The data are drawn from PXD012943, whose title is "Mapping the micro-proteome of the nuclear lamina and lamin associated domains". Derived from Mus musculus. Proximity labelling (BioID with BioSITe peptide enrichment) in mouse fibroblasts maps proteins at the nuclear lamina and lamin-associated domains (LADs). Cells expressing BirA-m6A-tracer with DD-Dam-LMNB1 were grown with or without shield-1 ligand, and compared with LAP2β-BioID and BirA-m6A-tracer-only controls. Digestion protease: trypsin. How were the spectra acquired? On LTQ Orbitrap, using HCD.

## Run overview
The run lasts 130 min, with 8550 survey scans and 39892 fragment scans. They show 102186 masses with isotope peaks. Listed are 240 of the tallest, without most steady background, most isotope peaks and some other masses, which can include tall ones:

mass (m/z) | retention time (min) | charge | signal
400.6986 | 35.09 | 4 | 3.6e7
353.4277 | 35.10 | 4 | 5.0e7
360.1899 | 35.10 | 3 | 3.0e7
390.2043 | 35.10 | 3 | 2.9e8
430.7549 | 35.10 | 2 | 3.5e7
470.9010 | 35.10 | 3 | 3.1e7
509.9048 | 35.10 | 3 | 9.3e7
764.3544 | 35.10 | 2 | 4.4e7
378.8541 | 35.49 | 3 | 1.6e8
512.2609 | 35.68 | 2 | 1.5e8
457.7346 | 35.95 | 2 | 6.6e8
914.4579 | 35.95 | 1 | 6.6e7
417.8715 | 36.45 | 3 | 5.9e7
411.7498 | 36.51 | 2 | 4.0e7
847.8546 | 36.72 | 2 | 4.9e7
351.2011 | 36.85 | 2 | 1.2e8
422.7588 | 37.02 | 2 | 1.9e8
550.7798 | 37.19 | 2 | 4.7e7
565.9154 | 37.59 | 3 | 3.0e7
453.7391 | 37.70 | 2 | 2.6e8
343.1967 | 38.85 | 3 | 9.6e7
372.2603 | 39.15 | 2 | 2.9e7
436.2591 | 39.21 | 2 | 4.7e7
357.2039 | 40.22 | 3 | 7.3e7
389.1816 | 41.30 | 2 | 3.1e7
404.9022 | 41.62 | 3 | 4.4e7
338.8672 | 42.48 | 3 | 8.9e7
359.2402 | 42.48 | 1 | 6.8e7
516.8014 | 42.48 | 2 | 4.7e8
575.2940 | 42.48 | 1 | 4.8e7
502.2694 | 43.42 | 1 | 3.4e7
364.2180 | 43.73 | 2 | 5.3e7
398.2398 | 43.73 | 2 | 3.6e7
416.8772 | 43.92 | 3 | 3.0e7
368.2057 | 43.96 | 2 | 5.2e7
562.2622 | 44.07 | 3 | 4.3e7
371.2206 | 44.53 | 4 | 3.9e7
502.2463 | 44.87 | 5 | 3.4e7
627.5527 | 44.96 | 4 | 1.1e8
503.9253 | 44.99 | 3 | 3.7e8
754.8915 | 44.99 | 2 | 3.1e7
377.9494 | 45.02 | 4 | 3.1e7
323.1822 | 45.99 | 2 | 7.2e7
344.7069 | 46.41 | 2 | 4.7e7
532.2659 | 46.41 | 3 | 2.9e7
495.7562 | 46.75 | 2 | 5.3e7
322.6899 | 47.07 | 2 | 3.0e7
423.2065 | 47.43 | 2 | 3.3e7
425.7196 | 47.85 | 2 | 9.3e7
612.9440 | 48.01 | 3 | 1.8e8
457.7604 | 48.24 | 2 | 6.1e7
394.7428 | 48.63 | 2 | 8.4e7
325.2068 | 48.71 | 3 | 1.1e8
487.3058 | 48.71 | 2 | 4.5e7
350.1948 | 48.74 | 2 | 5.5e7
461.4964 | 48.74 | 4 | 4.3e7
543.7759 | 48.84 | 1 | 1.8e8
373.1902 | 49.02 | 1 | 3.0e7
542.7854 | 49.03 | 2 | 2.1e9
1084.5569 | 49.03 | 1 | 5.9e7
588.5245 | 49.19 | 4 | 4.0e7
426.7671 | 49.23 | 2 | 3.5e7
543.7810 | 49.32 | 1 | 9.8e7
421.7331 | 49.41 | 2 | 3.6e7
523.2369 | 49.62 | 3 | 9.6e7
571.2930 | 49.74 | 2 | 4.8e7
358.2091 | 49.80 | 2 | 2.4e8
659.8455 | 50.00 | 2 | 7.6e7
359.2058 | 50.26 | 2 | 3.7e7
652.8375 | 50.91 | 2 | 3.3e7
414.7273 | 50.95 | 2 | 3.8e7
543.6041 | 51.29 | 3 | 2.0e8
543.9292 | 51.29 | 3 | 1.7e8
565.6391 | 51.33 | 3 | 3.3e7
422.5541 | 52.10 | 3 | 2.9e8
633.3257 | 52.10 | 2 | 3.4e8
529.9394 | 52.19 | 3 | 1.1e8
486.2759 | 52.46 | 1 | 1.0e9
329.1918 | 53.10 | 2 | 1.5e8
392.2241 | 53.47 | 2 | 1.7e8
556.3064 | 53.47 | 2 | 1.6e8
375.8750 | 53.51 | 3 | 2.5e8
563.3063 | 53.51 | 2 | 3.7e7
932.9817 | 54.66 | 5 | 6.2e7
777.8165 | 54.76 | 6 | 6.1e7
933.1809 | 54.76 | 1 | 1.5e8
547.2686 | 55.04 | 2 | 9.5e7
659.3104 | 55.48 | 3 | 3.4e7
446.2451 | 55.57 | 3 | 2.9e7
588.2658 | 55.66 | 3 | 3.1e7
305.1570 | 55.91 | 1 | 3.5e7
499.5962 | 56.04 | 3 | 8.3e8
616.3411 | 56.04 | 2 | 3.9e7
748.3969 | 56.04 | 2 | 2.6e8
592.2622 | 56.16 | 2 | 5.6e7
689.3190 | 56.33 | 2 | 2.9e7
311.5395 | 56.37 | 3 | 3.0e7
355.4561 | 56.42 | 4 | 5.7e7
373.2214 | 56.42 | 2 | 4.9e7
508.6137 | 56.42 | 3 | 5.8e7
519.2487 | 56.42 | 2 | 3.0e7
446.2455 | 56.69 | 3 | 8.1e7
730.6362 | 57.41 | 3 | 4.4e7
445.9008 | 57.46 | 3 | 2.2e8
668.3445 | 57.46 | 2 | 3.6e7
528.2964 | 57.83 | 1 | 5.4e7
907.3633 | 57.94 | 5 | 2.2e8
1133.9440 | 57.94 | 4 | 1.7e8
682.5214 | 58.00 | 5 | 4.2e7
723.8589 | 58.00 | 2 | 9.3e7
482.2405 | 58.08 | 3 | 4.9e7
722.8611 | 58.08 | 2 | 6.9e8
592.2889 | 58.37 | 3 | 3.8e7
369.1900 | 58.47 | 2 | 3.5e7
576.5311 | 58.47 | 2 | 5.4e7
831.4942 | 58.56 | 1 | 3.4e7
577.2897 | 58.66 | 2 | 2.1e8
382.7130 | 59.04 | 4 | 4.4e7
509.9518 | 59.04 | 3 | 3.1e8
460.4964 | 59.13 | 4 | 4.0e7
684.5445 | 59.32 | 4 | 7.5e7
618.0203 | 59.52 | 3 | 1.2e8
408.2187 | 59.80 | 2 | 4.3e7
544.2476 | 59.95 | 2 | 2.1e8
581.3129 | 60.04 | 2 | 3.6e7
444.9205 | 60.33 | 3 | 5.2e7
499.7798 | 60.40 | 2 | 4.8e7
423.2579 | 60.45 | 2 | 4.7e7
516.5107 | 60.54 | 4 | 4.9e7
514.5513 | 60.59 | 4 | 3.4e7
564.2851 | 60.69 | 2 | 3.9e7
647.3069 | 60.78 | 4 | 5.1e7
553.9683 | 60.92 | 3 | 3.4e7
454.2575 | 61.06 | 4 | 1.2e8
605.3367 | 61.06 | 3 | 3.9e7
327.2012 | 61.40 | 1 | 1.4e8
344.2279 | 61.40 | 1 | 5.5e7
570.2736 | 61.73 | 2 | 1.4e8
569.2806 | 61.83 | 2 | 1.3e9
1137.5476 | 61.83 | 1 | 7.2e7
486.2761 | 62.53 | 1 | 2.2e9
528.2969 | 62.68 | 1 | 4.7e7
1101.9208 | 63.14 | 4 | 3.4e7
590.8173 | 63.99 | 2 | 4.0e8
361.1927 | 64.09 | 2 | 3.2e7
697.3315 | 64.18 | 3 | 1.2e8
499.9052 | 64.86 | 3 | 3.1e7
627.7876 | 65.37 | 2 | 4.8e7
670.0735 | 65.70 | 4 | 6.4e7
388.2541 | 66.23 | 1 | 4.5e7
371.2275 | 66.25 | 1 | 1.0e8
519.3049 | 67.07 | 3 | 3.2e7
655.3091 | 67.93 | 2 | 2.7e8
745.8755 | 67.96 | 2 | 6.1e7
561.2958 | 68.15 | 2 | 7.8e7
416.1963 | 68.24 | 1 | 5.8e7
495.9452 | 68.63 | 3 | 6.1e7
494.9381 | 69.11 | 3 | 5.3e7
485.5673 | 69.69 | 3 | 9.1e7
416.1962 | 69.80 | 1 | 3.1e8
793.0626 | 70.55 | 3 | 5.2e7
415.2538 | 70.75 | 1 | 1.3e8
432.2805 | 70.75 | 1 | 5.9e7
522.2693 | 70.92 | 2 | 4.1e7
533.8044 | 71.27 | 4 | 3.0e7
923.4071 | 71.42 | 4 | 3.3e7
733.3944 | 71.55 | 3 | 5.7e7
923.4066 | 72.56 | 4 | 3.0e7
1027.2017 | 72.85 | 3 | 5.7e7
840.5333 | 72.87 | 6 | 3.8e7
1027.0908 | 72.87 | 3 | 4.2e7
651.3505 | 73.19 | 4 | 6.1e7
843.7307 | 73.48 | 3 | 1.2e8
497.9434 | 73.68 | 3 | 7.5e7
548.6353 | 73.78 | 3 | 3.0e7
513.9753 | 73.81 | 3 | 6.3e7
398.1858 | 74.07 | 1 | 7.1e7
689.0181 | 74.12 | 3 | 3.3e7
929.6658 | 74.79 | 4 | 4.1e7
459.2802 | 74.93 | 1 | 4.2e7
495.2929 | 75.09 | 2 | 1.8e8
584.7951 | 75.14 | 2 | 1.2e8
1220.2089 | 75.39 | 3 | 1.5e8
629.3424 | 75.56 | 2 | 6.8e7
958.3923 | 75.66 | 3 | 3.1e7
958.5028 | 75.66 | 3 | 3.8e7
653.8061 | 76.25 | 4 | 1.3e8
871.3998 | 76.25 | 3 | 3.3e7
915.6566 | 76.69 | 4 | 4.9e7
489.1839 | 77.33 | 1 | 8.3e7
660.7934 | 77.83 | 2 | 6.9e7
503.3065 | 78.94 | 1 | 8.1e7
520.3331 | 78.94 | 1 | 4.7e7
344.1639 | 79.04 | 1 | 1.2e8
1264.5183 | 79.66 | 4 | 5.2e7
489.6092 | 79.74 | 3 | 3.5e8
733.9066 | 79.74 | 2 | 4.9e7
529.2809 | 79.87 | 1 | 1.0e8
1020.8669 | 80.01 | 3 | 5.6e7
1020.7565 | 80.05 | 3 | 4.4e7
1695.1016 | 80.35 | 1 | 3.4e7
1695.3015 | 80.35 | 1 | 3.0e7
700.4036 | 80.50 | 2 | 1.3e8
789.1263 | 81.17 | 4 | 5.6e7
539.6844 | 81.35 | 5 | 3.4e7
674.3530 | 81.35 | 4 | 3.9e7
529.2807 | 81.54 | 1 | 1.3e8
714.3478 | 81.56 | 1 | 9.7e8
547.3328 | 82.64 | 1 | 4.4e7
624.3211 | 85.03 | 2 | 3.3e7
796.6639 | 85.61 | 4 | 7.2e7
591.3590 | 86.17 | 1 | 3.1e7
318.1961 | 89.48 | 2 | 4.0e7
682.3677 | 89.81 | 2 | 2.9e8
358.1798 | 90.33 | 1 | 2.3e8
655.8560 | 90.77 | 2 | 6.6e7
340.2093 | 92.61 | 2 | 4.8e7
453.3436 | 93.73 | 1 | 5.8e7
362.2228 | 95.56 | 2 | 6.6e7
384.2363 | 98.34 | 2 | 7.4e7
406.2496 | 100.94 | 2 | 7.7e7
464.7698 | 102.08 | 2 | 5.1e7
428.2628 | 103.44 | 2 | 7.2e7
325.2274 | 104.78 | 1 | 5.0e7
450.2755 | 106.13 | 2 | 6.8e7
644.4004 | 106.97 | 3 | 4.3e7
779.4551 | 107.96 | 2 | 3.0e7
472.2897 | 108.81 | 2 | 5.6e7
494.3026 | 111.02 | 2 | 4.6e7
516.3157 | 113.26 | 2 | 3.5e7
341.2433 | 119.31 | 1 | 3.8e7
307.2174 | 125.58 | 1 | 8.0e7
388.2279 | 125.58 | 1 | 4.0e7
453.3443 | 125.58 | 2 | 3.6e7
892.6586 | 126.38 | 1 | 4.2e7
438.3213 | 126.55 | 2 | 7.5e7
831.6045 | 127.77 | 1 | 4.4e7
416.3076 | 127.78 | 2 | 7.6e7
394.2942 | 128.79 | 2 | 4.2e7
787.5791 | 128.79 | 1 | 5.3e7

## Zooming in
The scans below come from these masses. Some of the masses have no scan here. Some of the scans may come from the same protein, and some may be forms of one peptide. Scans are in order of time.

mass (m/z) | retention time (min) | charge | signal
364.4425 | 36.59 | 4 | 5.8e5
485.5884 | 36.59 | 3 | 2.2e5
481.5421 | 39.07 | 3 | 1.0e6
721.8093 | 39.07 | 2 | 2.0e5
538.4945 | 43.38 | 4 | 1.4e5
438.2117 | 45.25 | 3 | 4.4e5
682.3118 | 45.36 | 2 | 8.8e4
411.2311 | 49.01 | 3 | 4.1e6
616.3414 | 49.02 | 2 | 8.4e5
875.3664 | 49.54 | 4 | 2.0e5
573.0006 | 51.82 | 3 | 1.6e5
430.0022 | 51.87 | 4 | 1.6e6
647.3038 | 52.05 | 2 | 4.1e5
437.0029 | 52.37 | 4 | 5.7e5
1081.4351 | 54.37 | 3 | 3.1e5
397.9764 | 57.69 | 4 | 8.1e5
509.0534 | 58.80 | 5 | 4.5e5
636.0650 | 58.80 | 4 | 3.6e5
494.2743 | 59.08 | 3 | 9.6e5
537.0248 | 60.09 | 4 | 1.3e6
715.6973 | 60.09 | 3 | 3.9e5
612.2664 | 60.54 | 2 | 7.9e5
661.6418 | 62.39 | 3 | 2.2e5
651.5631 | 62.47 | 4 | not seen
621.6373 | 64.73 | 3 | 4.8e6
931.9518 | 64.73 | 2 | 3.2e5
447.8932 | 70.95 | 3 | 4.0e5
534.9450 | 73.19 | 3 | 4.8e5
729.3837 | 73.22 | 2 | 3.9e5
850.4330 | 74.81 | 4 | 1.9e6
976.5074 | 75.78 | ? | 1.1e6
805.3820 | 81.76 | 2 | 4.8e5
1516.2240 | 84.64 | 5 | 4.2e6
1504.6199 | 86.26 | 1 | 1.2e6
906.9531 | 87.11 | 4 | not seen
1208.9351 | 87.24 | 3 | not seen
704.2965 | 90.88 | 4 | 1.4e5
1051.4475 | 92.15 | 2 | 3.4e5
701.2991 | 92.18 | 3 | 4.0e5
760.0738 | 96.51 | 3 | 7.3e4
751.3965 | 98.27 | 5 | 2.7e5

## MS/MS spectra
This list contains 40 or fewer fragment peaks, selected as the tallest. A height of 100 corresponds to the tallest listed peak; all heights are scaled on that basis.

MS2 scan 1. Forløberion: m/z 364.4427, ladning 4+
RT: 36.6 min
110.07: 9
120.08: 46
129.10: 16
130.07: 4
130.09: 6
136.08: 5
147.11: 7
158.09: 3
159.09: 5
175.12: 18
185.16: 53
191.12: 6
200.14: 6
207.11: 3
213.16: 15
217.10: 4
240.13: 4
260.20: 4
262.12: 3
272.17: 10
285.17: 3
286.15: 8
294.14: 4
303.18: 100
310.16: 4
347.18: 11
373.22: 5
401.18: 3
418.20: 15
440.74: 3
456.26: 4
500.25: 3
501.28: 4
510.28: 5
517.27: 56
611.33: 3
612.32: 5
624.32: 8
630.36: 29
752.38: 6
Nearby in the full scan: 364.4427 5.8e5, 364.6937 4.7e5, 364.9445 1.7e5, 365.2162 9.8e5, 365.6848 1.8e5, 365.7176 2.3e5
Peak identities: y1 +R = 175.12; y2 +P = 272.17; y3 +T = 373.22; y4 +H = 510.28; y5 +N = 624.32; y6 +Q = 752.38; y7²⁺ +K = 440.74; y1-NH3 = 158.09; a2 = 191.12; internal-EKQN = 500.25; immonium H = 110.07; immonium F = 120.08
Rank 1: AFNLEKQNHTPR, near certain, 99%

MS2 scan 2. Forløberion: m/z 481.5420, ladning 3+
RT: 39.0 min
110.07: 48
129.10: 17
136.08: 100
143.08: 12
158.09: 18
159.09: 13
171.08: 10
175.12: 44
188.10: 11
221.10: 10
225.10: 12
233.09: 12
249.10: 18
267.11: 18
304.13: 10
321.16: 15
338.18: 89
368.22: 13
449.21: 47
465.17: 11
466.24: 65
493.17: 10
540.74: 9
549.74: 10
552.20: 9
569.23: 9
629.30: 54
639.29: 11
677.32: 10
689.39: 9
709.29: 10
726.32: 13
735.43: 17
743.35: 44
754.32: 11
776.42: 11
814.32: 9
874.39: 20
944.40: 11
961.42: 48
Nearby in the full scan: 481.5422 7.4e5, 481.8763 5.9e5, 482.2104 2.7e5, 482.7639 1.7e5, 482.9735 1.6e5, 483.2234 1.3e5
Peak identities: y1 +R = 175.12; y2 +Y = 338.18; y3 +Q = 466.24; y4 +Y = 629.30; y5 +N = 743.35; y6 +M = 874.39; y7 +S = 961.42; y8²⁺ +H = 549.74; b5 = 569.23; b7 +MN = 814.32; y1-NH3 = 158.09; y2-NH3 = 321.16; y3-NH3 = 449.21; y5-NH3 = 726.32; y7-NH3 = 944.40; y8-H2O²⁺ = 540.74; b4-NH3 = 465.17; b4-NH3²⁺ = 233.09; b5-NH3 = 552.20; a2 = 188.10; internal-HS = 225.10; internal-EH-H2O = 249.10; internal-EH = 267.11; immonium H = 110.07; immonium Y = 136.08
Rank 1: NTEHSMNYQYR, near certain, 99%

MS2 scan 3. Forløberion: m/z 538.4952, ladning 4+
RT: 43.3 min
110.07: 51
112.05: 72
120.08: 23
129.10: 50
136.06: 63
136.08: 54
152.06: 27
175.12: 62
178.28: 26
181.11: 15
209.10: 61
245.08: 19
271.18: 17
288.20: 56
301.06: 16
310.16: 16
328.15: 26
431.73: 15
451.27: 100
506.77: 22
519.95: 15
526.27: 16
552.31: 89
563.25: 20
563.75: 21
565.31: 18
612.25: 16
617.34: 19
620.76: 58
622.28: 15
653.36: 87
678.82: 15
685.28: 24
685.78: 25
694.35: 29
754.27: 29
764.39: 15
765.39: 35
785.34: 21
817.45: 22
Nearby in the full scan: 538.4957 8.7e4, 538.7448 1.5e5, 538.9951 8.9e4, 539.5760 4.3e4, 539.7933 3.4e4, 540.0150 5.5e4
Peak identities: y1 +R = 175.12; y2 +L = 288.20; y3 +Y = 451.27; y4 +T = 552.31; y5 +T = 653.36; b2 +HA = 209.10; b9²⁺ = 563.25; b10²⁺ +D = 620.76; b11²⁺ +E = 685.28; y2-NH3 = 271.18; y6-H2O = 764.39; b3-H2O = 328.15; b10-NH3²⁺ = 612.25; a2 = 181.11; internal-ED = 245.08; immonium H = 110.07; immonium F = 120.08; immonium Y = 136.08; b9²⁺ 13C = 563.75; b11²⁺ 13C = 685.78
Rank 1: HAHKFC(+57.02)NTEDEETTYLR, near certain, 99%

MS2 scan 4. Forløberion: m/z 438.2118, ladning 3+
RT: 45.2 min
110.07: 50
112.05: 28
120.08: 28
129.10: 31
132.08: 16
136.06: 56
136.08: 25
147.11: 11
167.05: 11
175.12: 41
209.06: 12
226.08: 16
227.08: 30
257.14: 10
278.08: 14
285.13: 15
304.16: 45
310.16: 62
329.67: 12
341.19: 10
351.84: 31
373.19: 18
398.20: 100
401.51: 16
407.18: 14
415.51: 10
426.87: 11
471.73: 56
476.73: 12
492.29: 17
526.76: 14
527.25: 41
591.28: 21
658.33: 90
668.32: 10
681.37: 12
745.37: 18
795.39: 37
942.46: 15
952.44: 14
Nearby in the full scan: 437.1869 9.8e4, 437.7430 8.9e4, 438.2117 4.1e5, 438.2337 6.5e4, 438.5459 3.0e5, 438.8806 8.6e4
Peak identities: y1 +R = 175.12; y2 +E = 304.16; y3 +K(+226.08) = 658.33; y3²⁺ = 329.67; y4 +H = 795.39; y4²⁺ = 398.20; y5 +F = 942.46; y5²⁺ = 471.73; y6-H2O²⁺ = 526.76; y6-NH3²⁺ = 527.25; y7-NH3²⁺ = 591.28; b2-NH3 = 226.08; internal-FH-CO = 257.14; internal-FH = 285.13; immonium H = 110.07; immonium F = 120.08
Rank 1: NQQFHK(+226.08)ER, very likely, 90%

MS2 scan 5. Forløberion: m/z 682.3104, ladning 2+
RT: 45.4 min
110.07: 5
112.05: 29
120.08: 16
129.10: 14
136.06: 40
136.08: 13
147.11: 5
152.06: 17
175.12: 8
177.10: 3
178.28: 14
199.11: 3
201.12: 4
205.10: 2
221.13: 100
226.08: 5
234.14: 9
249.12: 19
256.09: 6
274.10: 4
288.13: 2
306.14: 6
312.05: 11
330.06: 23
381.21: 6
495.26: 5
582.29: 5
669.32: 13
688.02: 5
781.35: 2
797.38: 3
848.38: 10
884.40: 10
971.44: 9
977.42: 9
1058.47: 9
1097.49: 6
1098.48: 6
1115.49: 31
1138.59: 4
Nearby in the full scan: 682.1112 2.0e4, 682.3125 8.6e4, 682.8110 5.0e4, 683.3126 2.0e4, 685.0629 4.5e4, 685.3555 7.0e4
Peak identities: y1 +K = 147.11; y2 +S = 234.14; y3 +F = 381.21; y4 +N = 495.26; y5 +S = 582.29; y6 +S = 669.32; y7 +Q = 797.38; y8 +S = 884.40; y9 +S = 971.44; y10 +S = 1058.47; y11 +G = 1115.49; b2 +TF = 249.12; b3 +G = 306.14; y1-H2O = 129.10; y11-H2O = 1097.49; b3-H2O = 288.13; a2 = 221.13; internal-FG-CO = 177.10; internal-FG = 205.10; immonium F = 120.08
Rank 1: TFGSSSQSSNFSK, near certain, 99%

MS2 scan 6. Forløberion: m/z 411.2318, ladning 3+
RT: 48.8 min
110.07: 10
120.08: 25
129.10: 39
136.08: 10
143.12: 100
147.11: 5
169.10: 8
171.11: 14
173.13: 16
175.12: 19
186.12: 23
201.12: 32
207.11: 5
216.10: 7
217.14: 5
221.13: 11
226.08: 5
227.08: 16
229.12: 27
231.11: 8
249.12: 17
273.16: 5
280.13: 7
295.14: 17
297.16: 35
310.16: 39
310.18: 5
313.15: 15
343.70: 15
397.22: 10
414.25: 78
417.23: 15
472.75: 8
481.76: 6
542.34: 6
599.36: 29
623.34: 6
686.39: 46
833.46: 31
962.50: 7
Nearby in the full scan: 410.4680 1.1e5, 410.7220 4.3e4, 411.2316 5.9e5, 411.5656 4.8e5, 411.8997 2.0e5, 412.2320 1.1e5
Peak identities: y1 +R = 175.12; y4 +PAA = 414.25; y5 +K = 542.34; y6 +G = 599.36; y7 +S = 686.39; y7²⁺ = 343.70; y8 +F = 833.46; y8²⁺ = 417.23; y9 +E = 962.50; y9²⁺ = 481.76; b2 +GI = 171.11; y4-NH3 = 397.22; y9-H2O²⁺ = 472.75; a2 = 143.12; internal-PA = 169.10; internal-GK = 186.12; internal-VE-CO = 201.12; internal-VE = 229.12; internal-SGK = 273.16; immonium F = 120.08
Rank 1: GIVEFSGKPAAR, near certain, 99%

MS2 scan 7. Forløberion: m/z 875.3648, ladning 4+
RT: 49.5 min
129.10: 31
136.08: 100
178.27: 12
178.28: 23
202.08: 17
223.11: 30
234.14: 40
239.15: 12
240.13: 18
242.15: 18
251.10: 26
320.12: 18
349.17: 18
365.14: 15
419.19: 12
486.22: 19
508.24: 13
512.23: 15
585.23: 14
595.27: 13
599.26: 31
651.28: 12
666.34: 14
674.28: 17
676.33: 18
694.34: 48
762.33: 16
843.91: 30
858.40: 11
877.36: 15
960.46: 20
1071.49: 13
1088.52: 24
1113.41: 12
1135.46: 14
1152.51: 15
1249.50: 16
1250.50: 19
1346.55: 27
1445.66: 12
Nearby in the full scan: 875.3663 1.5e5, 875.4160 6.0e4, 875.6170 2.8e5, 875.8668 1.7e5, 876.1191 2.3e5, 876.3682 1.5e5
Peak identities: y2 +SK = 234.14; y3 +D = 349.17; y4 +Y = 512.23; y5 +S = 599.26; y6 +Y = 762.33; y7 +D = 877.36; y11 = 1135.46; y13 +GG = 1249.50; y14 +P = 1346.55; b18³⁺ = 651.28; y1-H2O = 129.10; b2-H2O = 239.15; b2-NH3 = 240.13; internal-GGS = 202.08; internal-YSN = 365.14; immonium Y = 136.08; y13 13C = 1250.50
Rank 1: QKGYGHGQGSYSSYSNSYNSPGGGGGSDYSYDSK, very likely, 90%

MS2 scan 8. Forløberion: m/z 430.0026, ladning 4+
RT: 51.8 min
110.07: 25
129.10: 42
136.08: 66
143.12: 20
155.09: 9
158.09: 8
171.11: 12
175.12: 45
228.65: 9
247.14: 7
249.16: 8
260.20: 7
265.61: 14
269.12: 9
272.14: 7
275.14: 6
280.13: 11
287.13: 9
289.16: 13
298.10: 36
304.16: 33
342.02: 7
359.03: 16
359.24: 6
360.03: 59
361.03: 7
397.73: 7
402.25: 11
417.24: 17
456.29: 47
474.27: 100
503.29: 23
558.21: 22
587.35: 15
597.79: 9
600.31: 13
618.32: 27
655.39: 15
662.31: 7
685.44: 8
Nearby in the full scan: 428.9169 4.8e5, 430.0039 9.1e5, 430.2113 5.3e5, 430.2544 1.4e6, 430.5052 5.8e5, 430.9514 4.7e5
Peak identities: y1 +R = 175.12; y2 +E = 304.16; y3 +L = 417.24; y4 +G = 474.27; y5 +L = 587.35; b5 = 655.39; y1-NH3 = 158.09; y2-NH3 = 287.13; b2-NH3 = 275.14; internal-LG-CO = 143.12; internal-LG = 171.11; immonium H = 110.07; immonium Y = 136.08
Rank 1: KYIIHKYPSLGLER, very likely, 90%

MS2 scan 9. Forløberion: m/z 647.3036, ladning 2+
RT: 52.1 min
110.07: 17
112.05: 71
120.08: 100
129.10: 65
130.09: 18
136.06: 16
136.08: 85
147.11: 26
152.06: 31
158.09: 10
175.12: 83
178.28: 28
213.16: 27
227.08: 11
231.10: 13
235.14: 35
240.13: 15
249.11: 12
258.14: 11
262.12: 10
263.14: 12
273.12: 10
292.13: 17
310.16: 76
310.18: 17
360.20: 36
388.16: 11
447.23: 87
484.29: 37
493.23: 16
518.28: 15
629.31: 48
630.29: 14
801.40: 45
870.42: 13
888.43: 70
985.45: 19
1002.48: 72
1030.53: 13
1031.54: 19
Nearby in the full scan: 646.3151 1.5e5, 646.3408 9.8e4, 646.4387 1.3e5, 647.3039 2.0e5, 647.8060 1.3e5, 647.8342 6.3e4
Peak identities: y1 +R = 175.12; y3 +GQ = 360.20; y4 +S = 447.23; y5 +K(+226.08) = 801.40; y6 +S = 888.43; y7 +N = 1002.48; b3 +SGF = 292.13; y1-NH3 = 158.09; y6-H2O = 870.42; y7-NH3 = 985.45; y7-NH3²⁺ = 493.23; b4-H2O = 388.16; internal-FN = 262.12; internal-SGQ = 273.12; immonium F = 120.08
Rank 1: SGFNSK(+226.08)SGQR, very likely, 90%

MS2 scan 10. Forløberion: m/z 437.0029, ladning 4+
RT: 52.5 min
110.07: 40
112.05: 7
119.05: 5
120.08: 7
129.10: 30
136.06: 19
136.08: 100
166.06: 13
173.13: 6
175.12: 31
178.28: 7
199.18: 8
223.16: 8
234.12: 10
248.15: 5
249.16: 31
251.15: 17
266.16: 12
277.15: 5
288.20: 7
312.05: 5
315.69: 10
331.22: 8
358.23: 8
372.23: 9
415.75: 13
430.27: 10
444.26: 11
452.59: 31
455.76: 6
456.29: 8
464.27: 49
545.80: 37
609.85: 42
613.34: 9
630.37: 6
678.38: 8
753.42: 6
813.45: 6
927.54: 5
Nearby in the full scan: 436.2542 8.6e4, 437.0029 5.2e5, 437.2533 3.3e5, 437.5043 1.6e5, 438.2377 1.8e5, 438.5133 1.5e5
Peak identities: y1 +R = 175.12; y2 +R = 331.22; y5 +GLE = 630.37; y5²⁺ = 315.69; y6²⁺ +L = 372.23; y7²⁺ +S = 415.75; y8 +P = 927.54; y8²⁺ = 464.27; y9²⁺ +Y = 545.80; y10²⁺ +K = 609.85; y11²⁺ +H = 678.38; y11³⁺ = 452.59; b2 +YI = 277.15; y5-NH3 = 613.34; y7-NH3 = 813.45; y8-NH3²⁺ = 455.76; a2 = 249.16; internal-IH-CO = 223.16; internal-IH = 251.15; internal-HK = 266.16; immonium H = 110.07; immonium Y = 136.08
Rank 1: YIIHKYPSLGLERR, near certain, 99%

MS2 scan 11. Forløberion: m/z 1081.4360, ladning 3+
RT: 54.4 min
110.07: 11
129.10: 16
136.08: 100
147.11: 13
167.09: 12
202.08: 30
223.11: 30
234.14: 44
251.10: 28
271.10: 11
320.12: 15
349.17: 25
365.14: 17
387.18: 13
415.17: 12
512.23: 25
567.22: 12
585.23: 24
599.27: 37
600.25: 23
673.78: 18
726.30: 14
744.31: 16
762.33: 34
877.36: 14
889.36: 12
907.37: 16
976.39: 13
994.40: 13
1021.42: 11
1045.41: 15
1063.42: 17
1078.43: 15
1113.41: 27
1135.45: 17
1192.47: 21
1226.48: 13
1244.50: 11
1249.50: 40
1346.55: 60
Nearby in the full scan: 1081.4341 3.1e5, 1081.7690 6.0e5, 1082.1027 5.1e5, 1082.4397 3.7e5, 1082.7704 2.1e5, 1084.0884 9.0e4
Relative to scan 7, the neutral mass is about 256.14 Da lighter. Shared peaks include scan 7's y3, y4, y5, y6, y7, y11, y13 and y14.
Peak identities: y1 +K = 147.11; y2 +S = 234.14; y3 +D = 349.17; y4 +Y = 512.23; y5 +S = 599.27; y6 +Y = 762.33; y7 +D = 877.36; y9 +GS = 1021.42; y10 +G = 1078.43; y11 +G = 1135.45; y12 +G = 1192.47; y13 +G = 1249.50; y14 +P = 1346.55; y14²⁺ = 673.78; b4 = 415.17; b6 +GQ = 600.25; b8 +GS = 744.31; b9 +Y = 907.37; b10 +S = 994.40; b12 +SY = 1244.50; y1-H2O = 129.10; b8-H2O = 726.30; b9-H2O = 889.36; b10-H2O = 976.39; b11-H2O = 1063.42; b12-H2O = 1226.48; b21-H2O²⁺ = 1045.41; a4 = 387.18; internal-SN = 202.08; internal-SY-CO = 223.11; internal-SY = 251.10; internal-YSN = 365.14; immonium H = 110.07; immonium Y = 136.08
Rank 1: GYGHGQGSYSSYSNSYNSPGGGGGSDYSYDSK, near certain, 99%

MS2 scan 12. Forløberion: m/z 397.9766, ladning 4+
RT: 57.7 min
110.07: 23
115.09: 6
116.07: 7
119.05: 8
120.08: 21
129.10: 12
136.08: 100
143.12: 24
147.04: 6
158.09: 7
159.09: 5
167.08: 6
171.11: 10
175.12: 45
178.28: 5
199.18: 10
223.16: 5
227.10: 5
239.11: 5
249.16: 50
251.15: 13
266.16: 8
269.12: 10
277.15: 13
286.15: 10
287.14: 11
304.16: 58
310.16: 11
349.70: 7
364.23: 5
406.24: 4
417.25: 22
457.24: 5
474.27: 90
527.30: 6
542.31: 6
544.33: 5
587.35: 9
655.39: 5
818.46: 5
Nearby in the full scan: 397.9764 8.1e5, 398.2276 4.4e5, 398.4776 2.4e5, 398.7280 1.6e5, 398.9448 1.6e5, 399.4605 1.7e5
Compared with scan 8, this peptide measures about 128.10 Da lighter. Shared peaks include scan 8's y1, y2, y3, y4 and y5. Shifted by that mass: scan 8's b5 to 527.30 (b4 here).
Peak identities: y1 +R = 175.12; y2 +E = 304.16; y3 +L = 417.25; y4 +G = 474.27; y5 +L = 587.35; b2 +YI = 277.15; b4 +IH = 527.30; b5 +K = 655.39; b6 +Y = 818.46; y1-NH3 = 158.09; y2-H2O = 286.15; y2-NH3 = 287.14; y4-NH3 = 457.24; a2 = 249.16; internal-LG-CO = 143.12; internal-LG = 171.11; internal-IH-CO = 223.16; internal-IH = 251.15; internal-HK = 266.16; internal-IIH = 364.23; internal-IHKY = 542.31; immonium H = 110.07; immonium Y = 136.08
Rank 1: YIIHKYPSLGLER, near certain, 99%

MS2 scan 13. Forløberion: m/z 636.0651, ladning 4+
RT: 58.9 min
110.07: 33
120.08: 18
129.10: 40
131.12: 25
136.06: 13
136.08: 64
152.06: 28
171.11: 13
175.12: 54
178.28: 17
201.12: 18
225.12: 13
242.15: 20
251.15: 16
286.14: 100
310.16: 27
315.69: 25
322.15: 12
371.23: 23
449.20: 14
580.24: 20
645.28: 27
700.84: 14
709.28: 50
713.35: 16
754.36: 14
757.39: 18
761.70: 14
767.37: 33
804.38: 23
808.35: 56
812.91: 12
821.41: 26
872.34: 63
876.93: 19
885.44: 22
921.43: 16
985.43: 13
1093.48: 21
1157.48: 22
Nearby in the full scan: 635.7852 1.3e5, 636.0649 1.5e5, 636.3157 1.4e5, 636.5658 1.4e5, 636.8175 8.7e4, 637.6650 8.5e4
Peak identities: y1 +R = 175.12; y11²⁺ = 700.84; y12²⁺ +L = 757.39; y14²⁺ +QQ = 885.44; y18³⁺ = 767.37; b2 +LQ = 242.15; b13²⁺ = 821.41; y14-NH3²⁺ = 876.93; b2-NH3 = 225.12; b6-H2O = 754.36; immonium H = 110.07; immonium Y = 136.08
Rank 1: LQYTEHQQLEGWKWNRPGDR, very likely, 90%
Likely interfering peptide: LGDLYEEEM(+15.99)R, charge 2, m/z 635.78; its peaks: b2 = 171.11; b3 = 286.14; y2 = 322.15; y4 = 580.24; y5 = 709.28; y6 = 872.34; y7 = 985.43; y9 = 1157.48

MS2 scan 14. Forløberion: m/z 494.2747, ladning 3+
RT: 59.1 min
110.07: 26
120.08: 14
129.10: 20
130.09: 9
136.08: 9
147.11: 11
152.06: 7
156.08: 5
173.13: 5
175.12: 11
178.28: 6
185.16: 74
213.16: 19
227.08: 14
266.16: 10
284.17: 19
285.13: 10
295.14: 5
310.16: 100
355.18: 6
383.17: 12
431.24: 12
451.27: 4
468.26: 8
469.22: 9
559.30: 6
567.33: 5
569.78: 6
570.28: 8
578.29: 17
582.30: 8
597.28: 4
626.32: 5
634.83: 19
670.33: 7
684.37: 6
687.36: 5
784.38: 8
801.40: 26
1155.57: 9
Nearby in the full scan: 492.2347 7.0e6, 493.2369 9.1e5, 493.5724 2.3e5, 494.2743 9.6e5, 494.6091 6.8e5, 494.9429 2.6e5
Peak identities: y1 +K = 147.11; y2 +H = 284.17; y3 +F = 431.24; y4 +Q = 559.30; y5 +Q = 687.36; y6 +N = 801.40; y7 +K(+226.08) = 1155.57; y7²⁺ = 578.29; y8²⁺ +I = 634.83; y9²⁺ +V = 684.37; b2 +LV = 213.16; y1-H2O = 129.10; y1-NH3 = 130.09; y2-H2O = 266.16; y5-NH3 = 670.33; y6-NH3 = 784.38; y7-NH3²⁺ = 569.78; y8-NH3²⁺ = 626.32; a2 = 185.16; internal-FH = 285.13; internal-IK(+226.08) = 468.26; internal-K(+226.08)N = 469.22; internal-VIK(+226.08) = 567.33; internal-IK(+226.08)N = 582.30; internal-K(+226.08)NQ = 597.28; immonium H = 110.07; immonium F = 120.08; y7-NH3²⁺ 13C = 570.28
Rank 1: LVIK(+226.08)NQQFHK, very likely, 90%

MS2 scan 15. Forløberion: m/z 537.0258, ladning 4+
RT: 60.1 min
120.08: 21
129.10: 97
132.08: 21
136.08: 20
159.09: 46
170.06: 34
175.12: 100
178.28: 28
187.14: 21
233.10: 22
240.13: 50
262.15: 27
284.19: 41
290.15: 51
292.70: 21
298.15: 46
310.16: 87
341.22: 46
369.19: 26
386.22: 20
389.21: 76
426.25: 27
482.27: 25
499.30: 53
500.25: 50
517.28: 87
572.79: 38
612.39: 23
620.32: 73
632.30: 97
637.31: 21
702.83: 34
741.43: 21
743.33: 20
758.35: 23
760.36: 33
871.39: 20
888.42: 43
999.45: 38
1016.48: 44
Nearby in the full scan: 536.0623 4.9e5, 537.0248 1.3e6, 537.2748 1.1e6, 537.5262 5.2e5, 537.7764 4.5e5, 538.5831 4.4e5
Peak identities: y1 +R = 175.12; y2 +D = 290.15; y3 +V = 389.21; y4 +Q = 517.28; y5 +D = 632.30; y6 +Q = 760.36; y7 +Q = 888.42; y8 +Q = 1016.48; y9²⁺ +K = 572.79; y10²⁺ +E = 637.31; y11²⁺ +M = 702.83; b3 +WKA = 386.22; b4 +L = 499.30; b5 +I = 612.39; b6 +E = 741.43; y4-NH3 = 500.25; y6-NH3 = 743.33; y7-NH3 = 871.39; y8-NH3 = 999.45; y12-H2O²⁺ = 758.35; b2-NH3 = 298.15; b3-NH3 = 369.19; b4-NH3 = 482.27; immonium W = 159.09
Rank 1: WKALIEMEKQQQDQVDR, near certain, 99%

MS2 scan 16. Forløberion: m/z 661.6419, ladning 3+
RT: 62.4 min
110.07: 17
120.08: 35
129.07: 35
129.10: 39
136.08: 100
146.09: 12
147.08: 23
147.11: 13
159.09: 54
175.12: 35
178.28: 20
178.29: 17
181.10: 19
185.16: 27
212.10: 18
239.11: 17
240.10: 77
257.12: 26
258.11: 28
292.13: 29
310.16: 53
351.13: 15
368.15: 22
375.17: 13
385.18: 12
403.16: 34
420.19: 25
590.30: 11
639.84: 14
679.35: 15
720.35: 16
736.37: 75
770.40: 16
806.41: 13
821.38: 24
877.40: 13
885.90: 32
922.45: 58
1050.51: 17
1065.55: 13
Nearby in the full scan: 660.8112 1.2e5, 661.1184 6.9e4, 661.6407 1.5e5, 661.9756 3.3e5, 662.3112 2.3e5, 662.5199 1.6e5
Peak identities: no ion series assigned
Rank 1: no confident match

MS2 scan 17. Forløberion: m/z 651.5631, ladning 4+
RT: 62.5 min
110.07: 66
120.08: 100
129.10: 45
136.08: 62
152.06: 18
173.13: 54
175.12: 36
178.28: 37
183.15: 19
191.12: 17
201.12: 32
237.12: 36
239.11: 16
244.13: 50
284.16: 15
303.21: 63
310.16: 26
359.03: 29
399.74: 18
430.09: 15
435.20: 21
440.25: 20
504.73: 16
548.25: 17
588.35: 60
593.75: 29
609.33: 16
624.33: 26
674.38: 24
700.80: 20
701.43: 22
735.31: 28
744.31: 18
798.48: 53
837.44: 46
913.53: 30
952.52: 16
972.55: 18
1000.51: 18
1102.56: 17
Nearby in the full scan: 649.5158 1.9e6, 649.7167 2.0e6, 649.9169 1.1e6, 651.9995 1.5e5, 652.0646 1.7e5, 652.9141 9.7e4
Peak identities: y1 +R = 175.12; y2 +K = 303.21; y5 +GLD = 588.35; y6 +L = 701.43; y7 +P = 798.48; y7²⁺ = 399.74; b2 +HT = 239.11; b10²⁺ = 593.75; b12²⁺ +VD = 700.80; b13²⁺ +S = 744.31; y9-NH3 = 952.52; b9-H2O²⁺ = 504.73; b13-H2O²⁺ = 735.31; internal-DK = 244.13; immonium H = 110.07; immonium F = 120.08; immonium Y = 136.08
Rank 1: HTEYLHSSAC(+57.02)VDSFGNPLGLDKR, very likely, 90%

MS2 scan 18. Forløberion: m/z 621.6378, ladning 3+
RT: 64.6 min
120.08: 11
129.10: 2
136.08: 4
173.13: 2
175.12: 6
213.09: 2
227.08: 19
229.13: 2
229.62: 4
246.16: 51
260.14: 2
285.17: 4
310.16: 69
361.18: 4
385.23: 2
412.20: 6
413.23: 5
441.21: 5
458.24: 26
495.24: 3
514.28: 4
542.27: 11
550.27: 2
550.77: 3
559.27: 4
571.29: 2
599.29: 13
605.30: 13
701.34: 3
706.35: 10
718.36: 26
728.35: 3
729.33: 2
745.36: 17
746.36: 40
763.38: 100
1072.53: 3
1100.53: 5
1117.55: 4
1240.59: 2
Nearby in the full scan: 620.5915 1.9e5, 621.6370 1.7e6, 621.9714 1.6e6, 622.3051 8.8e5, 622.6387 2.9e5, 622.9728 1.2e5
Peak identities: y1 +R = 175.12; y2 +A = 246.16; y3 +D = 361.18; y4 +P = 458.24; y4²⁺ = 229.62; y5 +F = 605.30; y6 +T = 706.35; y7 +G = 763.38; y8 +K(+226.08) = 1117.55; y8²⁺ = 559.27; b2 +RQ = 285.17; b3 +Q = 413.23; b4 +E = 542.27; b5 +G = 599.29; b6 +F = 746.36; b7 +K(+226.08) = 1100.53; b7²⁺ = 550.77; y2-NH3 = 229.13; y4-NH3 = 441.21; y7-H2O = 745.36; y8-H2O²⁺ = 550.27; b6-H2O = 728.35; b6-NH3 = 729.33; b9-H2O = 1240.59; a3 = 385.23; a4 = 514.28; a5 = 571.29; a6 = 718.36; a7 = 1072.53; internal-PD = 213.09; internal-K(+226.08)G = 412.20; immonium F = 120.08
Rank 1: RQQEGFK(+226.08)GTFPDAR, very likely, 90%

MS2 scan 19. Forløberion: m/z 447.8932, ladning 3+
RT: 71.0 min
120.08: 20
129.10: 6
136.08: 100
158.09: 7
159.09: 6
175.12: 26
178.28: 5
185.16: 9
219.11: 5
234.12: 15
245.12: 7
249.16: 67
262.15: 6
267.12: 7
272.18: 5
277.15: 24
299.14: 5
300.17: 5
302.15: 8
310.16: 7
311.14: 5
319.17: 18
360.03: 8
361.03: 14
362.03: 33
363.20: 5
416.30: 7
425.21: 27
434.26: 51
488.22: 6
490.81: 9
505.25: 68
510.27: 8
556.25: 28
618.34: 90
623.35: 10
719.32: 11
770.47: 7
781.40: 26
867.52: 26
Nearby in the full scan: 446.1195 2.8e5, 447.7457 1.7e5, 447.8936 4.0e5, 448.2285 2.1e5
Peak identities: y1 +R = 175.12; y2 +S = 262.15; y3 +Y = 425.21; y4 +M = 556.25; y5 +Y = 719.32; b3 +KAY = 363.20; b4 +F = 510.27; b5 +L = 623.35; y1-NH3 = 158.09; y2-NH3 = 245.12; immonium F = 120.08; immonium Y = 136.08
Rank 1: KAYFLYMYSR, near certain, 99%
Likely interfering peptide: LYIWSGR, charge 2, m/z 447.75; its peaks: b2 = 277.15; y3 = 319.17; y4 = 505.25; y5 = 618.34; y6 = 781.40

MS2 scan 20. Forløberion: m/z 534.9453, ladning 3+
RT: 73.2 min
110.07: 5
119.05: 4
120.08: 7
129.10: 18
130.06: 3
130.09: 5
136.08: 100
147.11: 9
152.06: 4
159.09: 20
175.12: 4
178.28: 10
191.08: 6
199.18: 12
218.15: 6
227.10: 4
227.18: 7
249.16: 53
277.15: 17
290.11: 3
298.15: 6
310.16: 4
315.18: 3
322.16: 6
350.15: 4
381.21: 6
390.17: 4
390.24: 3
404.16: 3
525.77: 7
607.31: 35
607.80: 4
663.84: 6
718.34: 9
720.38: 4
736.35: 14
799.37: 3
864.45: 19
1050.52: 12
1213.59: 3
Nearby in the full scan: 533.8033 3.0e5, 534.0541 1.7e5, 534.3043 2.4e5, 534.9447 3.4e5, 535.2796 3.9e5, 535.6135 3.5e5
Peak identities: y1 +K = 147.11; y2 +A = 218.15; y3 +Y = 381.21; y5 +PE = 607.31; y6 +E = 736.35; y7 +K = 864.45; y8 +W = 1050.52; y8²⁺ = 525.77; y9 +Y = 1213.59; y10²⁺ +L = 663.84; y11²⁺ +L = 720.38; b2 +YL = 277.15; b3 +L = 390.24; y1-H2O = 129.10; y1-NH3 = 130.09; y6-H2O = 718.34; a2 = 249.16; internal-LL-CO = 199.18; internal-EP = 227.10; internal-LL = 227.18; internal-WK = 315.18; internal-YW-CO = 322.16; internal-YW = 350.15; internal-PEY = 390.17; immonium Y = 136.08; immonium W = 159.09
Rank 1: YLLYWKEPEYAK, near certain, 99%

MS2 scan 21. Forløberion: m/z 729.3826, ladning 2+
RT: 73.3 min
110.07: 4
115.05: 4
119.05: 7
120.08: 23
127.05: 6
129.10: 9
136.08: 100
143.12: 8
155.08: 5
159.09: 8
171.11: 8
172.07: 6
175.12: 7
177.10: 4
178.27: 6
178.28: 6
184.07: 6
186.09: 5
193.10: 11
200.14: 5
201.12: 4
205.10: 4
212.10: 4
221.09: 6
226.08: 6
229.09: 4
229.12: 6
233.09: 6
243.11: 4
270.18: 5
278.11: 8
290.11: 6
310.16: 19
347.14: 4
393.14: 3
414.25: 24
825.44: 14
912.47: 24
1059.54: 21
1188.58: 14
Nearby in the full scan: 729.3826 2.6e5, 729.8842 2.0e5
Relative to scan 6, this peptide measures about 226.08 Da heavier. The peaks in common include that scan's b2, y1 and y4. Shifted by that mass: that scan's y6 to 825.44, y7 to 912.47, y8 to 1059.54, y9 to 1188.58.
Peak identities: y1 +R = 175.12; y4 +PAA = 414.25; y6 +GK(+226.08) = 825.44; y7 +S = 912.47; y8 +F = 1059.54; y9 +E = 1188.58; b2 +GI = 171.11; b3 +V = 270.18; a2 = 143.12; immonium F = 120.08
Rank 1: GIVEFSGK(+226.08)PAAR, very likely, 90%

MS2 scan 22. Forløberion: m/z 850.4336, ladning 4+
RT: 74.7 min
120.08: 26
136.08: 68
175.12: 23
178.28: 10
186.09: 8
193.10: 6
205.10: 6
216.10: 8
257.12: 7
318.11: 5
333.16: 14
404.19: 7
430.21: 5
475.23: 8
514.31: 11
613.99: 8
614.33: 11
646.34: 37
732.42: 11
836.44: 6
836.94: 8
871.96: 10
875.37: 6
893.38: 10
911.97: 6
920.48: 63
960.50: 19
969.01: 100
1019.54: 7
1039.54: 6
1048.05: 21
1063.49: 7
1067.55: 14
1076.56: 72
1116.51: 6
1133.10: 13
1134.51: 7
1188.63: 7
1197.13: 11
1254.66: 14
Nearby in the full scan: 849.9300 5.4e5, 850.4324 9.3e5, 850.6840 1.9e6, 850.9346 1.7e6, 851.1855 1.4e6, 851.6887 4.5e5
Peak identities: y1 +R = 175.12; y4 +PNK = 514.31; y6 +FA = 732.42; y12 = 1254.66; y15²⁺ +FNR = 836.44; y16²⁺ +A = 871.96; y17²⁺ +P = 920.48; y17³⁺ = 613.99; y18²⁺ +P = 969.01; y18³⁺ = 646.34; y19²⁺ +T = 1019.54; y20²⁺ +G = 1048.05; y21²⁺ +G = 1076.56; y22²⁺ +I = 1133.10; y24²⁺ +GA = 1197.13; b2 +FG = 205.10; b3 +Q = 333.16; b4 +A = 404.19; b5 +A = 475.23; b9 = 893.38; b11 +IG = 1063.49; y17-NH3²⁺ = 911.97; y18-NH3²⁺ = 960.50; y20-NH3²⁺ = 1039.54; y21-H2O²⁺ = 1067.55; b9-H2O = 875.37; b12-H2O = 1116.51; internal-GQ = 186.09; internal-GGT = 216.10; internal-GQA = 257.12; internal-MEG = 318.11; internal-PAFN = 430.21; immonium F = 120.08; y17³⁺ 13C = 614.33; y15²⁺ 13C = 836.94
Rank 1: FGQAATMEGIGAIGGTPPAFNRPAPGAEFAPNKR, near certain, 99%

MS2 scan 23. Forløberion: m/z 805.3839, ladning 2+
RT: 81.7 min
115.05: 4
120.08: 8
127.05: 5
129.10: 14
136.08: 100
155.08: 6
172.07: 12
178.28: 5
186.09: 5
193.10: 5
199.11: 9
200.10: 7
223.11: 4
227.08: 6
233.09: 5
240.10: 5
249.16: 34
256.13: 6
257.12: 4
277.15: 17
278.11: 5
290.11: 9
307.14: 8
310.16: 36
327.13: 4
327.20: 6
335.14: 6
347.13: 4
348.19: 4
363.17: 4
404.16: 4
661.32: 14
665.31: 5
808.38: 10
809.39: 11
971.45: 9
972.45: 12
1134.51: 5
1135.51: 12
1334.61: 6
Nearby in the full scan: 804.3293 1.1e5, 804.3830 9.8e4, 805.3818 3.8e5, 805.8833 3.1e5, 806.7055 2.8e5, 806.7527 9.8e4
Peak identities: y2 +C(+57.02)K = 307.14; y3 +K(+226.08) = 661.32; y4 +F = 808.38; y5 +Y = 971.45; y6 +Y = 1134.51; b2 +YL = 277.15; b3 +A = 348.19; y1-H2O = 129.10; y2-NH3 = 290.11; a2 = 249.16; internal-AQ = 200.10; internal-YY = 327.13; internal-AQY = 363.17; internal-YFK(+226.08) = 665.31; immonium F = 120.08; immonium Y = 136.08
Rank 1: YLAQYYFK(+226.08)C(+57.02)K, very likely, 90%

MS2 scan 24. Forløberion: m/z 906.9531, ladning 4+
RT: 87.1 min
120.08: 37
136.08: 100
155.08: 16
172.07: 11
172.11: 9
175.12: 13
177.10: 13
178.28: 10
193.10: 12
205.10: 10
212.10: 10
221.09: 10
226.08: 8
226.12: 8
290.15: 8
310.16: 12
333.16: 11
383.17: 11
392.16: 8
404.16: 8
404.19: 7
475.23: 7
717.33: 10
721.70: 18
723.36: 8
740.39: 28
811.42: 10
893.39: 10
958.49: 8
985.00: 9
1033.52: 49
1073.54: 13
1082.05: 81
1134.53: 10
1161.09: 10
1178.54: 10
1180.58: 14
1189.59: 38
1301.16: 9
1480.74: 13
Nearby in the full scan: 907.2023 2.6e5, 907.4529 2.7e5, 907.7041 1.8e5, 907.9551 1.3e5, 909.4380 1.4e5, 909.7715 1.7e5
Against scan 22, the neutral mass is about 226.08 Da heavier. Shared peaks include scan 22's b2, b3, b4, b5, b9 and y1. Moved by the same mass, divided by the ion's charge: scan 22's y4 to 740.39, y6 to 958.49, y12 to 1480.74, y16²⁺ to 985.00, y17²⁺ to 1033.52.
Peak identities: y1 +R = 175.12; y2³⁺ +K(+226.08) = 177.10; y4 +PN = 740.39; y5 +A = 811.42; y6 +F = 958.49; y12 = 1480.74; y16²⁺ = 985.00; y17²⁺ +P = 1033.52; y18²⁺ +P = 1082.05; y18³⁺ = 721.70; y20²⁺ +GT = 1161.09; y21²⁺ +G = 1189.59; b2 +FG = 205.10; b3 +Q = 333.16; b4 +A = 404.19; b5 +A = 475.23; b9 = 893.39; b12 +IGA = 1134.53; y4-NH3 = 723.36; y18-NH3²⁺ = 1073.54; y21-H2O²⁺ = 1180.58; y24-H2O²⁺ = 1301.16; internal-PG = 155.08; internal-PN = 212.10; internal-APG = 226.12; immonium F = 120.08
Rank 1: FGQAATMEGIGAIGGTPPAFNRPAPGAEFAPNK(+226.08)R, very likely, 85%

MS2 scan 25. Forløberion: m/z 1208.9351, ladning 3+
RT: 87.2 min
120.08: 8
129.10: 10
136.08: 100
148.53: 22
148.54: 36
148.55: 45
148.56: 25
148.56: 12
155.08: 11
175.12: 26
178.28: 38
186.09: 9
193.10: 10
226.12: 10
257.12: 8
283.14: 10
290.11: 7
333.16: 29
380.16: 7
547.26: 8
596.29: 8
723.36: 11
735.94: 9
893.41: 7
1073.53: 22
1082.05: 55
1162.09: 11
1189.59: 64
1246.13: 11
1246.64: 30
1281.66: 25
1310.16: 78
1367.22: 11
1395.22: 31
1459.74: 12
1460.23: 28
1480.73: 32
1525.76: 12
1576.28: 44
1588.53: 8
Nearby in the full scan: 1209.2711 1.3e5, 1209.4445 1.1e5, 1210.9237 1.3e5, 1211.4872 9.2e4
Peak identities: y1 +R = 175.12; y12 = 1480.73; y18²⁺ = 1082.05; y21²⁺ +GGT = 1189.59; y22²⁺ +I = 1246.13; y23²⁺ +A = 1281.66; y24²⁺ +G = 1310.16; y26²⁺ +GI = 1395.22; y27²⁺ +E = 1459.74; b3 +FGQ = 333.16; y4-NH3 = 723.36; y18-NH3²⁺ = 1073.53; internal-PG = 155.08; internal-GQ = 186.09; internal-APG = 226.12; internal-GQA = 257.12; internal-APN = 283.14; immonium F = 120.08; y22²⁺ 13C = 1246.64
Rank 1: FGQAATMEGIGAIGGTPPAFNRPAPGAEFAPNK(+226.08)R, long shot, 25%

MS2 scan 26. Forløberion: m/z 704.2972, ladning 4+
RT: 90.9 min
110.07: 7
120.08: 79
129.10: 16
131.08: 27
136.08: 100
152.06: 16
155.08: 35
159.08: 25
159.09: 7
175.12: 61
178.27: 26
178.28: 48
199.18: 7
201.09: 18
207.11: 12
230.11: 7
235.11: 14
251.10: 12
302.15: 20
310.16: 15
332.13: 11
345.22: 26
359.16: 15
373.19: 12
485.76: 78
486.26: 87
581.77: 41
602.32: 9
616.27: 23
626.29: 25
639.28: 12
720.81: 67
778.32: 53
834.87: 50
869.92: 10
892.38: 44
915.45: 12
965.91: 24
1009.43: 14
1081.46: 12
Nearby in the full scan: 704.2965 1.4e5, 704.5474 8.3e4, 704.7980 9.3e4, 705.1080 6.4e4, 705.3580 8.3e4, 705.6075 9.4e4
Peak identities: y1 +R = 175.12; y4 +YYD = 616.27; y8²⁺ = 581.77; y9²⁺ +D = 639.28; y10²⁺ +Y = 720.81; y11²⁺ +D = 778.32; y12²⁺ +L = 834.87; y13²⁺ +D = 892.38; y14²⁺ +F = 965.91; y15²⁺ +S = 1009.43; y17²⁺ +GS = 1081.46; b2 +SA = 159.08; b3 +A = 230.11; b4 +E = 359.16; a2 = 131.08; internal-AE = 201.09; internal-SF-CO = 207.11; internal-SF = 235.11; internal-AEM = 332.13; immonium F = 120.08; immonium Y = 136.08
Rank 1: SAAEMYGSSFDLDYDFQRDYYDR, near certain, 99%

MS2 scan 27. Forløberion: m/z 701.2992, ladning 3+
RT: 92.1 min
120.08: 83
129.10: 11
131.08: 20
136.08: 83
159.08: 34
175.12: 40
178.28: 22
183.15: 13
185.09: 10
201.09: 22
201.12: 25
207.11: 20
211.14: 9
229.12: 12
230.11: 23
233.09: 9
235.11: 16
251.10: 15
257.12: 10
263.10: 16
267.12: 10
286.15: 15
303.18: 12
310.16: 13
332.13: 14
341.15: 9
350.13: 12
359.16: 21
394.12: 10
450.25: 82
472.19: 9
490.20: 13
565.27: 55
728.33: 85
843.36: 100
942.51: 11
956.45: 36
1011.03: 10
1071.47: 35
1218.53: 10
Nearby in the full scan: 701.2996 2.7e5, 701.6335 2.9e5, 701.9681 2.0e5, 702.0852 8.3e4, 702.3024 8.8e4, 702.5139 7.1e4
Against scan 26, this peptide measures about 712.28 Da lighter. The peaks in common include that scan's b2, b3, b4 and y1.
Peak identities: y1 +R = 175.12; y2 +Q = 303.18; y3 +F = 450.25; y4 +D = 565.27; y5 +Y = 728.33; y6 +D = 843.36; y7 +L = 956.45; y8 +D = 1071.47; y9 +F = 1218.53; b2 +SA = 159.08; b3 +A = 230.11; b4 +E = 359.16; b5 +M = 490.20; y2-NH3 = 286.15; b4-H2O = 341.15; b5-H2O = 472.19; a2 = 131.08; internal-AE = 201.09; internal-DL-CO = 201.12; internal-SF-CO = 207.11; internal-DL = 229.12; internal-SF = 235.11; internal-FD = 263.10; internal-AEM = 332.13; internal-SFD = 350.13; internal-DYD = 394.12; immonium F = 120.08; immonium Y = 136.08
Rank 1: SAAEMYGSSFDLDYDFQR, near certain, 99%

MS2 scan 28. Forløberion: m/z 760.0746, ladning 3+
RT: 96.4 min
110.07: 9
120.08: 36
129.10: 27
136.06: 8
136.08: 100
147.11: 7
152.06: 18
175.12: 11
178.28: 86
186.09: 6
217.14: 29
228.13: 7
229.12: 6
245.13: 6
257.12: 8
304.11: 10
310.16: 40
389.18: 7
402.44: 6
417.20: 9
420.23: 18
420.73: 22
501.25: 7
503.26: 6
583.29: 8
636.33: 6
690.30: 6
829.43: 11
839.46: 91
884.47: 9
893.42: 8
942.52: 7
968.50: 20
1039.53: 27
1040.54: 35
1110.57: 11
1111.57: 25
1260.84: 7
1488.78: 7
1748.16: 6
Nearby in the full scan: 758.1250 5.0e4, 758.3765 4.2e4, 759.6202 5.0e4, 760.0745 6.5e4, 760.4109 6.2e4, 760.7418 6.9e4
Peak identities: y1 +R = 175.12; y5 = 839.46; y5²⁺ = 420.23; y6 +E = 968.50; y7 +A = 1039.53; y8 +A = 1110.57; b2 +MI = 245.13; b5 +AGQ = 501.25; b6-NH3 = 583.29; a2 = 217.14; internal-AGQ = 257.12; y7 13C = 1040.54
Rank 1: MIAGQVLDINLAAEPK(+226.08)VNR, toss-up, 40%

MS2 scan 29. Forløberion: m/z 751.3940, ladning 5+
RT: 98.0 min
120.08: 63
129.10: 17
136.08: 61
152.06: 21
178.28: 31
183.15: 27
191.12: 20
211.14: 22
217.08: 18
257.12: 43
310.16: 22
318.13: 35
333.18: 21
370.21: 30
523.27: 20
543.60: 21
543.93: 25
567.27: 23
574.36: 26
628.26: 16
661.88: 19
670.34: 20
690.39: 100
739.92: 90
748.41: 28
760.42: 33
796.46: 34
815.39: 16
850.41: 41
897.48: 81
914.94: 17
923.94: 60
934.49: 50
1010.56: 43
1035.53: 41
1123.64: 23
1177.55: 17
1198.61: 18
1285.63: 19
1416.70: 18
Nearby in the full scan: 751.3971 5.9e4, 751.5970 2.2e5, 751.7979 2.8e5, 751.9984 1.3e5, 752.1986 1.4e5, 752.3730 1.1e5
Peak identities: y3 +GEK = 333.18; y5 +KL = 574.36; y7 +AD = 760.42; y8 +H = 897.48; y9 +I = 1010.56; y10 +L = 1123.64; y12²⁺ +AQ = 661.88; y13²⁺ +G = 690.39; y14²⁺ +V = 739.92; y15²⁺ +I = 796.46; y1-H2O = 129.10; internal-GAQ = 257.12; internal-GAQL = 370.21; internal-PK(+226.08)A = 523.27
Rank 1: MATDMSQGELIHPK(+226.08)ALPLIVGAQLIHADKLGEK picked at isotope +2, long shot, 20%; MATDMSQ(+0.98)GELIHPK(+226.08)ALPLIVGAQLIHADKLGEK picked at isotope +1, long shot, 20%

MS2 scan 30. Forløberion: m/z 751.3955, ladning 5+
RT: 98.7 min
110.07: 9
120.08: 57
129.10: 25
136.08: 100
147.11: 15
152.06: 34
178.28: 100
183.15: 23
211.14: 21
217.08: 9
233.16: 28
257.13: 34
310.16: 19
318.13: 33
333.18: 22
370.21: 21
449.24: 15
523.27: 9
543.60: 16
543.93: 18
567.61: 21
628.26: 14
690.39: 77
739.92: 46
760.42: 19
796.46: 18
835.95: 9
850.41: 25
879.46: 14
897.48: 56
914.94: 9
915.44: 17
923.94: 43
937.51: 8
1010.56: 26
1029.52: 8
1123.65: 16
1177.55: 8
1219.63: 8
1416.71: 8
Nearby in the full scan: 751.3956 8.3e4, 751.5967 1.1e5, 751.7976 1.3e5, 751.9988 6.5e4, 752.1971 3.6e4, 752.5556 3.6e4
Peak identities: y1 +K = 147.11; y3 +GE = 333.18; y7 = 760.42; y8 +H = 897.48; y8²⁺ = 449.24; y9 +I = 1010.56; y10 +L = 1123.65; y13²⁺ +GAQ = 690.39; y14²⁺ +V = 739.92; y15²⁺ +I = 796.46; y1-H2O = 129.10; y8-H2O = 879.46; internal-GAQ = 257.13; internal-GAQL = 370.21; internal-PK(+226.08)A = 523.27; immonium H = 110.07
Rank 1: MATDMSQ(+0.98)GELIHPK(+226.08)ALPLIVGAQLIHADKLGEK picked at isotope +1, long shot, 25%; MATDMSQGELIHPK(+226.08)ALPLIVGAQLIHADKLGEK picked at isotope +2, long shot, 15%

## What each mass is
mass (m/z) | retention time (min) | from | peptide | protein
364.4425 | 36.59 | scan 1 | AFNLEKQNHTPR | Nono
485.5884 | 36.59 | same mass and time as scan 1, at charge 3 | AFNLEKQNHTPR | Nono
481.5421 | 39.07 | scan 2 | NTEHSMNYQYR | Ilf3
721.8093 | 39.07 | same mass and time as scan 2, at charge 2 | NTEHSMNYQYR | Ilf3
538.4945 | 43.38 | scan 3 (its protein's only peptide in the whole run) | HAHKFC(+57.02)NTEDEETTYLR | Steep1 (rests on one peptide)
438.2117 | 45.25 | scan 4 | NQQFHK(+226.08)ER | Nono
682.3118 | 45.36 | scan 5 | TFGSSSQSSNFSK | Zfp644
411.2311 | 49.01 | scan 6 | GIVEFSGKPAAR | Nono
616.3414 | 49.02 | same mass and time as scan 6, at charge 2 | GIVEFSGKPAAR | Nono
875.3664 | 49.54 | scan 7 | QKGYGHGQGSYSSYSNSYNSPGGGGGSDYSYDSK | Ilf3
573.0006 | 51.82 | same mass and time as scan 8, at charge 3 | KYIIHKYPSLGLER | Hp1bp3
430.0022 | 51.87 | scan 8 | KYIIHKYPSLGLER | Hp1bp3
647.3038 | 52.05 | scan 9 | SGFNSK(+226.08)SGQR | Hnrnpc
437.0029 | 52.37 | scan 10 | YIIHKYPSLGLERR | Hp1bp3
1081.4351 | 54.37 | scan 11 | GYGHGQGSYSSYSNSYNSPGGGGGSDYSYDSK | Ilf3
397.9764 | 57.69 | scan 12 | YIIHKYPSLGLER | Hp1bp3
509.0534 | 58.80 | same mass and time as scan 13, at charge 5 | LQYTEHQQLEGWKWNRPGDR | Ubp1
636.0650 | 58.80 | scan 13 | LQYTEHQQLEGWKWNRPGDR | Ubp1
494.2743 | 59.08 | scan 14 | LVIK(+226.08)NQQFHK | Nono
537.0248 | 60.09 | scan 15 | WKALIEMEKQQQDQVDR | Nono
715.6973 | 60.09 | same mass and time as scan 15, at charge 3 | WKALIEMEKQQQDQVDR | Nono
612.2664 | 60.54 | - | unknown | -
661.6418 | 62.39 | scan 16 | unknown | -
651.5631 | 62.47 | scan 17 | HTEYLHSSAC(+57.02)VDSFGNPLGLDKR | Zfp644
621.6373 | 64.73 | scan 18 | RQQEGFK(+226.08)GTFPDAR | Nono
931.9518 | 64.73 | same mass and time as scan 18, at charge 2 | RQQEGFK(+226.08)GTFPDAR | Nono
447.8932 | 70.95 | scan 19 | KAYFLYMYSR | Cdc23
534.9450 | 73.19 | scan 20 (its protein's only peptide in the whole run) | YLLYWKEPEYAK | Med31 (rests on one peptide)
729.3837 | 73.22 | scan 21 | GIVEFSGK(+226.08)PAAR | Nono
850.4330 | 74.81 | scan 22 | FGQAATMEGIGAIGGTPPAFNRPAPGAEFAPNKR | Nono
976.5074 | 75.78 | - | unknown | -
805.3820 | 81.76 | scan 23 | YLAQYYFK(+226.08)C(+57.02)K | Cdc23
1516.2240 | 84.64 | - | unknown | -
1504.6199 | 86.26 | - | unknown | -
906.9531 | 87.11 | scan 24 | FGQAATMEGIGAIGGTPPAFNRPAPGAEFAPNK(+226.08)R | Nono
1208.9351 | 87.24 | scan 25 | FGQAATMEGIGAIGGTPPAFNRPAPGAEFAPNK(+226.08)R (only a guess) | Nono, if the peptide is right
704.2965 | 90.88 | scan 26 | SAAEMYGSSFDLDYDFQRDYYDR | a variant or close relative of Hnrnpc
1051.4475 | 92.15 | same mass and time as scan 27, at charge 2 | SAAEMYGSSFDLDYDFQR | a variant or close relative of Hnrnpc
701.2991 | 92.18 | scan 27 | SAAEMYGSSFDLDYDFQR | a variant or close relative of Hnrnpc
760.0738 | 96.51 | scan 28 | MIAGQVLDINLAAEPK(+226.08)VNR (only a guess) | Hnrnpc, if the peptide is right
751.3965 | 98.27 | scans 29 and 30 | MATDMSQ(+0.98)GELIHPK(+226.08)ALPLIVGAQLIHADKLGEK picked at isotope +1 (only a guess) | Hp1bp3, if the peptide is right

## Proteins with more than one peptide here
- Scans 1, 4, 6, 14, 15, 18, 21, 22 and 24: 7 peptides of Non-POU domain-containing octamer-binding protein (Nono, Q99K48). These scans cover residues 6-17, 193-204, 242-253, 273-289, 367-380 and 437-470 of its 473 residues. Scan 25 may belong here too.
- Scans 2, 7 and 11: 3 peptides of Interleukin enhancer-binding factor 3 (Ilf3, Q9Z1X4). These scans cover residues 775-808 and 888-898 of its 898 residues.
- Scans 5 and 17: 2 peptides of Zinc finger protein 644 (Zfp644, E9QA22). These scans cover residues 605-627 and 665-677 of its 1323 residues.
- Scans 8, 10 and 12: 3 peptides of Heterochromatin protein 1-binding protein 3 (Hp1bp3, Q3TEA8). These scans cover residues 187-201 of its 554 residues. Scans 29 and 30 may belong here too.
- Scans 9, 26 and 27: 3 peptides of Heterogeneous nuclear ribonucleoproteins C1/C2 (Hnrnpc, Q9Z204) or of its close relatives. Scan 28 may belong here too.
- Scans 19 and 23: 2 peptides of Cell division cycle protein 23 homolog (Cdc23, Q8BGZ4). These scans cover residues 113-122 and 515-524 of its 597 residues.